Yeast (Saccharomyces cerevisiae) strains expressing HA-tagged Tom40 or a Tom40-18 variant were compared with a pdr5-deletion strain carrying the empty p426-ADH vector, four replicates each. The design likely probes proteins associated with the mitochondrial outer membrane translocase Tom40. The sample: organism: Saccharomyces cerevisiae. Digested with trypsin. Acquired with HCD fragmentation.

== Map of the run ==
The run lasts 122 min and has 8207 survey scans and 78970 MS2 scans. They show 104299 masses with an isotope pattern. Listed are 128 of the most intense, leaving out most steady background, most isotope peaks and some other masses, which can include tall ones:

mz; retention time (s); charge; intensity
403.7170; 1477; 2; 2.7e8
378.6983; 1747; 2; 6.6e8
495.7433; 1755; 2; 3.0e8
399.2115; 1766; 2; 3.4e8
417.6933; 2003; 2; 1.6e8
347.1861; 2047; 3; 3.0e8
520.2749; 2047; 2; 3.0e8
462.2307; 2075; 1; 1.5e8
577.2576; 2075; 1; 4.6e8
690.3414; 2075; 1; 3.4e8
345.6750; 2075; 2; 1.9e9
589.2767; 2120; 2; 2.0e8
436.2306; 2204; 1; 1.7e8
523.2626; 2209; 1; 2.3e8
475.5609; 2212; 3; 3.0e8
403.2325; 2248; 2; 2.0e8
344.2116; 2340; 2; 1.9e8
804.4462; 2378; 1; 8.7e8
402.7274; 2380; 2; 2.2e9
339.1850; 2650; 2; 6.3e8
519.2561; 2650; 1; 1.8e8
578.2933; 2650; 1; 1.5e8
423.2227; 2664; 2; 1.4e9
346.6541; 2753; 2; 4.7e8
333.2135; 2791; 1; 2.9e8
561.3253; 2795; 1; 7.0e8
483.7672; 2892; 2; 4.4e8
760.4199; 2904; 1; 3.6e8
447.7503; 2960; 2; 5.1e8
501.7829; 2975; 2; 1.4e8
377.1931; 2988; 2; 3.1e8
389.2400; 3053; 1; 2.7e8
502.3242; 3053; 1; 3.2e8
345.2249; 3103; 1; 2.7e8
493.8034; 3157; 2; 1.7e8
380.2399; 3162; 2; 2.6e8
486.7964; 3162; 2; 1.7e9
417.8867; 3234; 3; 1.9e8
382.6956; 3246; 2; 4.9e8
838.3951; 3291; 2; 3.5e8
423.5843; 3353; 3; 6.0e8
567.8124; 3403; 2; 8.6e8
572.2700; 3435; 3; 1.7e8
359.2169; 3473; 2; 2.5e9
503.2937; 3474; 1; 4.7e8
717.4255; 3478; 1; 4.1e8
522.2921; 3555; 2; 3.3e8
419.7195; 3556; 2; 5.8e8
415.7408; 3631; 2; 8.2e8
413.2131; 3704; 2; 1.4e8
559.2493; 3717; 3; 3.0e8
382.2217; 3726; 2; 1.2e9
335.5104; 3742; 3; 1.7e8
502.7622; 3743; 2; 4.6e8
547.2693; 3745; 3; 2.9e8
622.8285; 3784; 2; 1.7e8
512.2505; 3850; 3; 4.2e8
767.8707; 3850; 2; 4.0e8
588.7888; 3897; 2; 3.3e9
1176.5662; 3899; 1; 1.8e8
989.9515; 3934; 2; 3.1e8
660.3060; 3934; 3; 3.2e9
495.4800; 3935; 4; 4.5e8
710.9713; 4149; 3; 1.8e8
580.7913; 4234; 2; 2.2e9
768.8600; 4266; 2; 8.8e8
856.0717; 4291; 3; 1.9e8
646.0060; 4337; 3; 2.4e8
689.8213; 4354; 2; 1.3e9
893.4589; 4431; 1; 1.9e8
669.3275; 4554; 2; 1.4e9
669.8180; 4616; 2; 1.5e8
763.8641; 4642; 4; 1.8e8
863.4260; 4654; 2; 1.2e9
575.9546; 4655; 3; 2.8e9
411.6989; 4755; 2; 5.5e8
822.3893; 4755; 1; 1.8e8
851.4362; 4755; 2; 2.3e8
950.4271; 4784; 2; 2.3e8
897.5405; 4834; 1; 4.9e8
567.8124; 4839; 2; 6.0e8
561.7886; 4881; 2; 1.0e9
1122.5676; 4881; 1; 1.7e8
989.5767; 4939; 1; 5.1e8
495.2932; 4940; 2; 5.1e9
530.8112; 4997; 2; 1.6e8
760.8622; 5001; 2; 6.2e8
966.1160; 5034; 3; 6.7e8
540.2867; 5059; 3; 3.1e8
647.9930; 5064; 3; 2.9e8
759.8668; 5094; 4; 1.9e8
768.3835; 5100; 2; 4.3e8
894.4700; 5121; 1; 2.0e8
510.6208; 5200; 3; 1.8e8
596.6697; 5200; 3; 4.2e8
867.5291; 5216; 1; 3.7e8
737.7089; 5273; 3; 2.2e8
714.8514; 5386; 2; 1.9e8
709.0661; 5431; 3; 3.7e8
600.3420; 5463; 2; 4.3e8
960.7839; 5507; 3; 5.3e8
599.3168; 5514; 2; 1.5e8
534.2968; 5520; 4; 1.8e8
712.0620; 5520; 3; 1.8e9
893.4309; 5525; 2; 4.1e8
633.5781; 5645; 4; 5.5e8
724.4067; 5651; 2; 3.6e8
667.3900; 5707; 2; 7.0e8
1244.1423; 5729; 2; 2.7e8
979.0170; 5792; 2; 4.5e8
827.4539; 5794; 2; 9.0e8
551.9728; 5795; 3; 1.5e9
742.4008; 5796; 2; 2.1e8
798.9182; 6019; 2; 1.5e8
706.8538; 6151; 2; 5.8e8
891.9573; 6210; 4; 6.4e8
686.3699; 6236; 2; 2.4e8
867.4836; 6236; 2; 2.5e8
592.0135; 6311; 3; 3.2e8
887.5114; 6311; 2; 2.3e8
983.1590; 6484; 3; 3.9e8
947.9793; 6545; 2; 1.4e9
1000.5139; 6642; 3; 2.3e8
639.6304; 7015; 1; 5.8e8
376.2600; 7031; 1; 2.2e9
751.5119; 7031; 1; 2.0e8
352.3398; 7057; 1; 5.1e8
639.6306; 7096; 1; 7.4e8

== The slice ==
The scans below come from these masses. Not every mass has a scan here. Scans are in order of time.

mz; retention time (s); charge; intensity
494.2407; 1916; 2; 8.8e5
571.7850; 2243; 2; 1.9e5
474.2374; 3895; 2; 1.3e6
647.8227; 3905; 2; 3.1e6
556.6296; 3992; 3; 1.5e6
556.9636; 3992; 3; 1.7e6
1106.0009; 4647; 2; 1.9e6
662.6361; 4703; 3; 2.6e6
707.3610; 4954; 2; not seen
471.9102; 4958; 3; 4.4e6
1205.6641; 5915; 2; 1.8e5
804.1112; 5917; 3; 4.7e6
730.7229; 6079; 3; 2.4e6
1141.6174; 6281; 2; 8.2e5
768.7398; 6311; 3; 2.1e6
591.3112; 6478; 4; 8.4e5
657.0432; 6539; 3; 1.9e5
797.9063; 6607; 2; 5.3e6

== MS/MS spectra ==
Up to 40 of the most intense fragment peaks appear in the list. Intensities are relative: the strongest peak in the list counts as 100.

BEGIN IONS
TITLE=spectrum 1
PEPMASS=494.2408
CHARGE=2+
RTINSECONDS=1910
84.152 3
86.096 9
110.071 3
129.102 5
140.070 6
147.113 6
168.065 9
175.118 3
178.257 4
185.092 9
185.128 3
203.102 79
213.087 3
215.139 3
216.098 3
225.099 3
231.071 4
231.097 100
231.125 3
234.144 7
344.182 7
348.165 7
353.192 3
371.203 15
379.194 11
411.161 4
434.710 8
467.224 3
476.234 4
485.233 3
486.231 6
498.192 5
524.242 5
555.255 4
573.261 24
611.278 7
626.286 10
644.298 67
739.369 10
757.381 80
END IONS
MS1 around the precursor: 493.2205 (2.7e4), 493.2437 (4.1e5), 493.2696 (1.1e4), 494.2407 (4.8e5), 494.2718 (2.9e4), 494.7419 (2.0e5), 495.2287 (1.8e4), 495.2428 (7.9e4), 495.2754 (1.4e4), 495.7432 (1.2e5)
Marked peaks: 147.113 y1 +K; 234.144 y2 +S; 371.203 y3 +H; 486.231 y4 +D; 573.261 y5 +S; 644.298 y6 +A; 757.381 y7 +I; 379.194 y7++; 231.097 b2 +TE; 344.182 b3 +I; 129.102 y1-H2O; 353.192 y3-H2O; 555.255 y5-H2O; 626.286 y6-H2O; 739.369 y7-H2O; 434.710 y8-H2O++; 213.087 b2-H2O; 203.102 a2; 485.233 precursor-H2O++; 185.128 internal-IA; 225.099 internal-HS; 411.161 internal-ASDH; 86.096 imm(L/I); 110.071 imm(H)
Top candidate: TEIASDHSK
How sure: 0.99

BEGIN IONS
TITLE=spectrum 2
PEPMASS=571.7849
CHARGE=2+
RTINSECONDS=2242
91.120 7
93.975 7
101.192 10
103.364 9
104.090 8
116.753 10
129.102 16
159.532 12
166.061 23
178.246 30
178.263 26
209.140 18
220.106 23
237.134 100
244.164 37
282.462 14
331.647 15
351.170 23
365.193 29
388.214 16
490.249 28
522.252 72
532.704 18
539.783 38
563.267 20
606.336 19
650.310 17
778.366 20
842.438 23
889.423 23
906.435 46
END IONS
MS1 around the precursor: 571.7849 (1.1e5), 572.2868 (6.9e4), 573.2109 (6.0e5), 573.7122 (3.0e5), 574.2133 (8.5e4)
Marked peaks: 351.170 y3 +M[Oxidation]GK; 650.310 y6 +IAD; 778.366 y7 +Q; 906.435 y8 +Q; 522.252 y9++ +H; 237.134 b2 +VH; 365.193 b3 +Q; 606.336 b5 +QI; 129.102 y1-H2O; 842.438 y8-CH4SO; 490.249 y9-CH4SO++; 209.140 a2; 539.783 precursor-CH4SO++; 563.267 precursor-NH3++
Top candidate: VHQQIADM[Oxidation]GK
How sure: 0.99

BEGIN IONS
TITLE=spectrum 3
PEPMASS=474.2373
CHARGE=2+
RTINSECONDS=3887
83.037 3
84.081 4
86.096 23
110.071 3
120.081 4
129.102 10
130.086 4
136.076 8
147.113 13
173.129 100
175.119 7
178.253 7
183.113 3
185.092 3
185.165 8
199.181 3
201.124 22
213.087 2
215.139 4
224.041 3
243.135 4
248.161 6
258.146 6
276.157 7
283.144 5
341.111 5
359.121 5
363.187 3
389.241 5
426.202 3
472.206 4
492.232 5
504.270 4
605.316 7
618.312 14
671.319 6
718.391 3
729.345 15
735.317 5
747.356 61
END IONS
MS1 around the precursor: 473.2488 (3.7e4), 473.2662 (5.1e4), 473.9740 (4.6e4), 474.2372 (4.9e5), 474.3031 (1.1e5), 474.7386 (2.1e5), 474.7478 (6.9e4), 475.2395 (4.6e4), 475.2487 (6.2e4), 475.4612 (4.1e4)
Marked peaks: 147.113 y1 +K; 276.157 y2 +E; 389.241 y3 +L; 504.270 y4 +D; 618.312 y5 +N; 747.356 y6 +E; 201.124 b2 +SL; 129.102 y1-H2O; 130.086 y1-NH3; 258.146 y2-H2O; 729.345 y6-H2O; 183.113 b2-H2O; 426.202 b4-H2O; 173.129 a2; 215.139 internal-LE-CO; 243.135 internal-LE; 341.111 internal-END-H2O; 359.121 internal-END; 472.206 internal-LEND; 84.081 imm(K-NH3); 86.096 imm(L/I)
Top candidate: SLENDLEK
How sure: 0.99

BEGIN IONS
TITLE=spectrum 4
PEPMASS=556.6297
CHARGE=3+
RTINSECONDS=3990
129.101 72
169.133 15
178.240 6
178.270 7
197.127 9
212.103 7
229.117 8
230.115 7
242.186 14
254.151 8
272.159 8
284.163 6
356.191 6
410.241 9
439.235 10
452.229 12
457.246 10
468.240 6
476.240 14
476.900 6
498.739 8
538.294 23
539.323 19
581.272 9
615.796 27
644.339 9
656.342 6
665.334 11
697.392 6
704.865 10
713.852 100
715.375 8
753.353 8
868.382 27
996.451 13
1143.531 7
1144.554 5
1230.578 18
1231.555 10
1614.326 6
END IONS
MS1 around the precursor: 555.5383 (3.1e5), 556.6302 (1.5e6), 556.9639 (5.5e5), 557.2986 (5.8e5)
Marked peaks: 452.229 y4; 581.272 y5 +E; 753.353 y7 +TA; 868.382 y8 +D; 498.739 y9++ +K; 1143.531 y10 +F; 1230.578 y11 +S; 615.796 y11++; 665.334 y12++ +V; 713.852 y13++ +P; 476.240 y13+++; 242.186 b2 +LK; 169.133 internal-PV-CO; 197.127 internal-PV; 284.163 internal-PVS
Top candidate: LKPVSFKDTAEGYGR
How sure: 0.99

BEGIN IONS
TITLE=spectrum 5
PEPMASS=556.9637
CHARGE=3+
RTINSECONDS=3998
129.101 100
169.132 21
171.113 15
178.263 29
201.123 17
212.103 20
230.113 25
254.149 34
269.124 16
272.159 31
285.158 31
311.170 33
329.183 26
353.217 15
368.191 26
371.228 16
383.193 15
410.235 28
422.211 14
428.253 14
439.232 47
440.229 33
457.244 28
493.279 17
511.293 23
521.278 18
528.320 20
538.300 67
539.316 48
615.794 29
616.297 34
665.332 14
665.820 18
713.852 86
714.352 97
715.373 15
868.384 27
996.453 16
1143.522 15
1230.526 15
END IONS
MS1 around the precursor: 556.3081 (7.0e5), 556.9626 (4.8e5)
Marked peaks: 868.384 y8; 1143.522 y10 +FK; 615.794 y11++ +S; 665.332 y12++ +V; 713.852 y13++ +P; 616.297 y11++ isotope; 714.352 y13++ isotope
Top candidate: LKPVSFKDTAEGYGR isolated at M+1
How sure: 0.85
Not ruled out: other [0.15]

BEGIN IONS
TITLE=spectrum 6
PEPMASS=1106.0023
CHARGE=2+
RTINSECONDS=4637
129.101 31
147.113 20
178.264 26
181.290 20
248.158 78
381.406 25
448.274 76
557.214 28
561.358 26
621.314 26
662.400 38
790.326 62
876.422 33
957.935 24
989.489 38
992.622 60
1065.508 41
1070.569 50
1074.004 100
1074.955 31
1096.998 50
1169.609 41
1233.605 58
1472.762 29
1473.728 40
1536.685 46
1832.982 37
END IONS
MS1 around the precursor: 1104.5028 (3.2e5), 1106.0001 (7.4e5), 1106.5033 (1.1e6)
Marked peaks: 147.113 y1 +K; 248.158 y2 +T; 448.274 y4 +SL; 561.358 y5 +L; 662.400 y6 +T; 1233.605 y11; 1536.685 y14 +DST; 876.422 y16++ +SK; 790.326 b7; 129.101 y1-H2O; 1074.004 precursor-CH4SO++; 1096.998 precursor-H2O++
Top candidate: TDQDSKDSTYSM[Oxidation]SSTLSLTK
How sure: 0.90

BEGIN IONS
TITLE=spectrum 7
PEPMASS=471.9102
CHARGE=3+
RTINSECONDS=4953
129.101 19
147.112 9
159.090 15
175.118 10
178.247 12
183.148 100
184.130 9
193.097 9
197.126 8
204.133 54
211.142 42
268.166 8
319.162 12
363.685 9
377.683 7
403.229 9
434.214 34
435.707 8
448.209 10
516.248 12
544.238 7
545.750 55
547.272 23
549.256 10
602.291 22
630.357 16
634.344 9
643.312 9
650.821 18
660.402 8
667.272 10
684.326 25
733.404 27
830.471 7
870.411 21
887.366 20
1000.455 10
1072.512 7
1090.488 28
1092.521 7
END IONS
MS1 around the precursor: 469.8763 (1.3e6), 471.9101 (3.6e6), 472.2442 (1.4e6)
Marked peaks: 147.112 y1 +K; 204.133 y2 +G; 319.162 y3 +D; 448.209 y4 +E; 547.272 y5 +V; 684.326 y6 +H; 870.411 y7 +W; 435.707 y7++; 1090.488 y9 +GY; 545.750 y9++; 602.291 y10++ +I; 650.821 y11++ +P; 434.214 y11+++; 211.142 b2 +IP; 129.101 y1-H2O; 183.148 a2; 268.166 internal-PIG; 159.090 imm(W)
Top candidate: IPIGYWHVEDGK
How sure: 0.99

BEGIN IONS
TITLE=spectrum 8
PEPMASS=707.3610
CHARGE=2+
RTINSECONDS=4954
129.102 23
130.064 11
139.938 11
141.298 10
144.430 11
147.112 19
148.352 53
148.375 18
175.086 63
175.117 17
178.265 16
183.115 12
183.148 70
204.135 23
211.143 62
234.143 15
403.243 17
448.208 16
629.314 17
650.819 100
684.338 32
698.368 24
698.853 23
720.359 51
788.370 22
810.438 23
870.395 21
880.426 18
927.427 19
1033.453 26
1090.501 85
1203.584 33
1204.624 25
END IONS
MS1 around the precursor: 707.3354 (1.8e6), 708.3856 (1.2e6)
The same neutral mass as scan 7, at another charge and at about the same time. Recurring here: scan 7's b2, y1, y2, y4, y6, y7, y9 and y11++.
Marked peaks: 147.112 y1 +K; 204.135 y2 +G; 448.208 y4 +ED; 684.338 y6 +HV; 870.395 y7 +W; 1033.453 y8 +Y; 1090.501 y9 +G; 1203.584 y10 +I; 650.819 y11++ +P; 211.143 b2 +IP; 129.102 y1-H2O; 183.148 a2; 698.368 precursor-H2O++; 698.853 precursor-NH3++
Top candidate: IPIGYWHVEDGK
How sure: 0.99

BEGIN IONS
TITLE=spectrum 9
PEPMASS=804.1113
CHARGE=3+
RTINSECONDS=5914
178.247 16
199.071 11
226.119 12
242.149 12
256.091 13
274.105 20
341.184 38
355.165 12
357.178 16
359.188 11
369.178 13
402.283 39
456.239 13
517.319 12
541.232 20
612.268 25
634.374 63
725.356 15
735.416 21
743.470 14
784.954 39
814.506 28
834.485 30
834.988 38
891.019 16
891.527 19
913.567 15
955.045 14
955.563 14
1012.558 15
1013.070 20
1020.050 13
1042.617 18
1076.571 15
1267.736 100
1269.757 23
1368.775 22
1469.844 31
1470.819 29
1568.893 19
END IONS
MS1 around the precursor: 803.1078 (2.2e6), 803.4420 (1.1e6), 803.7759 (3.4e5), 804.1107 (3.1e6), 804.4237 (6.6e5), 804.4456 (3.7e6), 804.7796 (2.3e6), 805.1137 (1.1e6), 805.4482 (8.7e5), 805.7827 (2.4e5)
Marked peaks: 402.283 y3 +VRK; 517.319 y4 +D; 743.470 y6 +LL; 814.506 y7 +A; 913.567 y8 +V; 1042.617 y9 +E; 1267.736 y11 +PQ; 634.374 y11++; 1368.775 y12 +T; 1469.844 y13 +T; 735.416 y13++; 1568.893 y14 +V; 784.954 y14++; 834.485 y15++ +V; 891.019 y16++ +L; 955.045 y18++ +GA; 1012.558 y19++ +D; 274.105 b3 +ESG; 199.071 b2-H2O; 256.091 b3-H2O; 369.178 b4-H2O; 541.232 b6-H2O; 612.268 b7-H2O; 725.356 b8-H2O; 226.119 internal-PQ; 242.149 internal-GAL; 834.988 y15++ isotope; 891.527 y16++ isotope
Top candidate: ESGIDGALVVTTPQEVALLDVRK
How sure: 0.99

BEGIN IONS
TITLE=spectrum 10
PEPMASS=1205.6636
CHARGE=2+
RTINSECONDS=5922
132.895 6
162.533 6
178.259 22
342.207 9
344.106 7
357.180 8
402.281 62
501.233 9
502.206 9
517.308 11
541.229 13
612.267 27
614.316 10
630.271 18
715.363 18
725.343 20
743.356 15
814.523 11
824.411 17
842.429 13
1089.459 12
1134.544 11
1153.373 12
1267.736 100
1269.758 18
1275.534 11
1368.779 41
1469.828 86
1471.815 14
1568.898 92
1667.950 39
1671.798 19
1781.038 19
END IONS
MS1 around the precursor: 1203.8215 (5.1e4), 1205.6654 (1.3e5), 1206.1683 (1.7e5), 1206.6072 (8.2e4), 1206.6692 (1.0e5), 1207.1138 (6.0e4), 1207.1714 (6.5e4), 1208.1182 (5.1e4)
The same neutral mass as scan 9, at another charge and at about the same time. Shared peaks include that scan's y3, y4, y11, y12, y13 and y14.
Marked peaks: 402.281 y3 +VRK; 517.308 y4 +D; 1267.736 y11; 1368.779 y12 +T; 1469.828 y13 +T; 1568.898 y14 +V; 1667.950 y15 +V; 1781.038 y16 +L; 630.271 b7; 743.356 b8 +L; 842.429 b9 +V; 541.229 b6-H2O; 725.343 b8-H2O; 824.411 b9-H2O; 715.363 a8
Top candidate: ESGIDGALVVTTPQEVALLDVRK
How sure: 0.90

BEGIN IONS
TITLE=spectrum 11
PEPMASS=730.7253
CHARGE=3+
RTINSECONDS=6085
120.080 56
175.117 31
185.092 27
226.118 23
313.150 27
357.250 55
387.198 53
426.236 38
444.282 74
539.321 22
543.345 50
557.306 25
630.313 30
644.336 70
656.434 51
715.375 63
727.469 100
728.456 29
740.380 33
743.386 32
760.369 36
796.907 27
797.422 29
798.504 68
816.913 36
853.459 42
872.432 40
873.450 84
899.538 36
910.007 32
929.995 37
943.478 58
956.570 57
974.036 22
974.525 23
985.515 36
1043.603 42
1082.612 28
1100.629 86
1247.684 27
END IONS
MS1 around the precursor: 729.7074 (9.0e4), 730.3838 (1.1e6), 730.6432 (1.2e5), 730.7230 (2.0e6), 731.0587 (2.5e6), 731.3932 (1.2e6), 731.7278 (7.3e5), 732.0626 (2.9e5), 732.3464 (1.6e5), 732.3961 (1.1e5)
Marked peaks: 357.250 y3 +PIK; 444.282 y4 +S; 543.345 y5 +V; 656.434 y6 +I; 727.469 y7 +A; 798.504 y8 +A; 956.570 y10 +GT; 1043.603 y11 +S; 1100.629 y12 +G; 1247.684 y13 +F; 630.313 b6; 743.386 b7 +L; 872.432 b8 +E; 943.478 b9 +A; 1082.612 y12-H2O; 715.375 y15-H2O++; 313.150 b3-H2O; 185.092 internal-SP; 120.080 imm(F)
Top candidate: SKN[Deamidated]GELLEAFGSGTAAIVSPIK
How sure: 0.90

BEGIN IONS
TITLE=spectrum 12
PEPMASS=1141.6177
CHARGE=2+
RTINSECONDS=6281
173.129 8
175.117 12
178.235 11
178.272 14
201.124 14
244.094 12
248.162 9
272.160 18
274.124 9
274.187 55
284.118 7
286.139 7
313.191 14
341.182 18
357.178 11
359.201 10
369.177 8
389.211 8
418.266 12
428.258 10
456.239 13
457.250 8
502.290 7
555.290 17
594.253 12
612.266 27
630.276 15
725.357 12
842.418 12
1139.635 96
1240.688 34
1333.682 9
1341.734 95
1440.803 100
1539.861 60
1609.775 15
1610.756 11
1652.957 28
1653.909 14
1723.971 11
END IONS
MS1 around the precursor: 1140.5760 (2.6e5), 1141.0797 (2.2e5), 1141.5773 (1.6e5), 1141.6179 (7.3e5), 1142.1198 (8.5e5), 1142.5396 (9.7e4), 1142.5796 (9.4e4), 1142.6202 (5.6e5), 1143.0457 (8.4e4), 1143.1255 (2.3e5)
Compared with scan 9, the neutral mass is about 128.09 Da lighter. Shifted by that mass: that scan's y3 to 274.187 (y2 here), y11 to 1139.635 (y10 here), y12 to 1240.688 (y11 here), y13 to 1341.734 (y12 here), y14 to 1440.803 (y13 here).
Marked peaks: 175.117 y1 +R; 274.187 y2 +V; 389.211 y3 +D; 502.290 y4 +L; 1139.635 y10; 1240.688 y11 +T; 1341.734 y12 +T; 1440.803 y13 +V; 1539.861 y14 +V; 1652.957 y15 +L; 1723.971 y16 +A; 630.276 b7; 842.418 b9 +LV; 369.177 b4-H2O; 612.266 b7-H2O; 725.357 b8-H2O; 173.129 internal-VT-CO; 201.124 internal-VT; 244.094 internal-DGA; 286.139 internal-GID
Top candidate: ESGIDGALVVTTPQEVALLDVR
How sure: 0.99

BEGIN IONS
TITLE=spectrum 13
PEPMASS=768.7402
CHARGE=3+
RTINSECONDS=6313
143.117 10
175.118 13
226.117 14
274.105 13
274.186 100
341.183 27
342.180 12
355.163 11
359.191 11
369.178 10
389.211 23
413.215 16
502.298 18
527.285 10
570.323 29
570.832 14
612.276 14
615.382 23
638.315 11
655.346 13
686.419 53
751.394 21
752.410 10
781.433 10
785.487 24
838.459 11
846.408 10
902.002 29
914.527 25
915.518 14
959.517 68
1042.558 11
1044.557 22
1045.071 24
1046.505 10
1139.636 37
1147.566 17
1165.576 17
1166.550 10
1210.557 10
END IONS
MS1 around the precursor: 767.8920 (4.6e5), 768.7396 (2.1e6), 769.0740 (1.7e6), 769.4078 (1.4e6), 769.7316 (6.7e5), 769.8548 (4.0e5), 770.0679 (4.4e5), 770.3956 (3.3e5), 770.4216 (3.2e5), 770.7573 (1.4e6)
Marked peaks: no assignments
Top candidate: unassigned

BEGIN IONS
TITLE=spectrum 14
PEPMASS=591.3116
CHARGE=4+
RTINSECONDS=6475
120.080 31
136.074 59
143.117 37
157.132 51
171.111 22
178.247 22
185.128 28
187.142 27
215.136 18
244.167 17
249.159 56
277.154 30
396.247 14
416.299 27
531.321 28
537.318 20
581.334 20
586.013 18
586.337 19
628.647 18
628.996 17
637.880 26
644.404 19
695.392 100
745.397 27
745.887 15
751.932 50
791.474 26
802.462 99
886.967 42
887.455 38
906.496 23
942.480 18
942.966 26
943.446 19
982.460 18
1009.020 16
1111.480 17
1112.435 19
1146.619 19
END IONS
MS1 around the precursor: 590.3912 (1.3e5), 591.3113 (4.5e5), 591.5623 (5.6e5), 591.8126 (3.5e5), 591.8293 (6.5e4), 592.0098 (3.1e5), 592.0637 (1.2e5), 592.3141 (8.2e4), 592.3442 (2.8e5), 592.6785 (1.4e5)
Marked peaks: 416.299 y3 +IRK; 531.321 y4 +D; 644.404 y5 +I; 791.474 y6 +F; 396.247 y6++; 906.496 y7 +D; 745.397 y12++; 886.967 y14++ +PW; 185.128 b2 +AL; 942.480 y15-H2O++; 942.966 y15-NH3++; 157.132 a2; 120.080 imm(F); 136.074 imm(Y)
Top candidate: ALYLEPWHADIFDFIDIRK
How sure: 0.90

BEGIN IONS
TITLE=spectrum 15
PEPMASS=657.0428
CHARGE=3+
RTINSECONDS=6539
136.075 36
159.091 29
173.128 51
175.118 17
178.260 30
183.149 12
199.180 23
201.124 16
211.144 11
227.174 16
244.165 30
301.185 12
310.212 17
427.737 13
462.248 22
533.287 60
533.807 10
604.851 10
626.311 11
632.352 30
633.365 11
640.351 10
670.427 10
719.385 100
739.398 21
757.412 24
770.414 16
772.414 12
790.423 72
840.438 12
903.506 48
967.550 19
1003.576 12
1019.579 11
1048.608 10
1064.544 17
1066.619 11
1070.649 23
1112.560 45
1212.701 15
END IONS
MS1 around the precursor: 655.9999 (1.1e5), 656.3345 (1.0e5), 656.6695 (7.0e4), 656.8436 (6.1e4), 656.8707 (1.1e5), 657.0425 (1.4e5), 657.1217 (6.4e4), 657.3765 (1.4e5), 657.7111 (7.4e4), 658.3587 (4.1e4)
Marked peaks: 175.118 y1 +R; 462.248 y3 +C[+71.0371]I; 533.287 y4 +A; 632.352 y5 +V; 719.385 y6 +S; 790.423 y7 +A; 903.506 y8 +L; 1212.701 y11 +PLV; 227.174 b2 +LI; 757.412 b7; 967.550 b9 +PL; 1066.619 b10 +V; 772.414 y7-H2O; 626.311 b6-H2O; 739.398 b7-H2O; 1048.608 b10-H2O; 199.180 a2; 173.128 internal-SI-CO; 183.149 internal-IP-CO; 201.124 internal-SI; 211.144 internal-IP; 310.212 internal-PLV
Top candidate: LIQSDSIPLVLASVAC[+71.0371]IR
How sure: 0.90

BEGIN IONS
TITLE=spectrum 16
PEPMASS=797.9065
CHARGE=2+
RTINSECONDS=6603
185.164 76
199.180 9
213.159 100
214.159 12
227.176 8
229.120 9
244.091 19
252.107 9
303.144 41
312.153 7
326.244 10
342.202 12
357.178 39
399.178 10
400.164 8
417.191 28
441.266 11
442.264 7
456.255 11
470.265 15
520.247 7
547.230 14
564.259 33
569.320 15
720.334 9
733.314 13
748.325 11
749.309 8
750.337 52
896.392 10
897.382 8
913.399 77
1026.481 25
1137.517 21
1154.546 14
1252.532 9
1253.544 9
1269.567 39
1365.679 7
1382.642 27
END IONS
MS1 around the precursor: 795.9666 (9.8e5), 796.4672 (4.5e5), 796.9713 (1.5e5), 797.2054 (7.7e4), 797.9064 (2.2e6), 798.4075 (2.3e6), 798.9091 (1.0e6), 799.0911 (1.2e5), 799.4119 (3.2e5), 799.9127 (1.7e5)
Marked peaks: 303.144 y2 +HF; 417.191 y3 +N; 564.259 y4 +F; 750.337 y5 +W; 913.399 y6 +Y; 1026.481 y7 +I; 1154.546 y8 +Q; 1269.567 y9 +D; 1382.642 y10 +L; 213.159 b2 +VL; 326.244 b3 +L; 441.266 b4 +D; 569.320 b5 +Q; 399.178 y3-H2O; 400.164 y3-NH3; 547.230 y4-NH3; 733.314 y5-NH3; 1137.517 y8-NH3; 1252.532 y9-NH3; 185.164 a2; 199.180 internal-LL-CO; 227.176 internal-LL; 244.091 internal-DQ; 252.107 internal-NH; 342.202 internal-LLD; 357.178 internal-LDQ; 1253.544 y9-NH3 isotope
Top candidate: VLLDQIYWFNHF
How sure: 0.99

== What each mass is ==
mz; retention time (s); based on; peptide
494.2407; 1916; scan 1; TEIASDHSK
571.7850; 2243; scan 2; VHQQIADM[Oxidation]GK
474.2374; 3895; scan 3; SLENDLEK
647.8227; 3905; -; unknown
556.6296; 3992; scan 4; LKPVSFKDTAEGYGR
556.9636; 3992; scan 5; LKPVSFKDTAEGYGR isolated at M+1
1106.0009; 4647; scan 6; TDQDSKDSTYSM[Oxidation]SSTLSLTK
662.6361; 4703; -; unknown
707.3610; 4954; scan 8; IPIGYWHVEDGK
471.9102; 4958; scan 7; IPIGYWHVEDGK
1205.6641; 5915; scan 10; ESGIDGALVVTTPQEVALLDVRK
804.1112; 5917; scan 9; ESGIDGALVVTTPQEVALLDVRK
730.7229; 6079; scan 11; SKN[Deamidated]GELLEAFGSGTAAIVSPIK
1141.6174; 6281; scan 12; ESGIDGALVVTTPQEVALLDVR
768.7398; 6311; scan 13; unknown
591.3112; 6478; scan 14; ALYLEPWHADIFDFIDIRK
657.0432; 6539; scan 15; LIQSDSIPLVLASVAC[+71.0371]IR
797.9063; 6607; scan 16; VLLDQIYWFNHF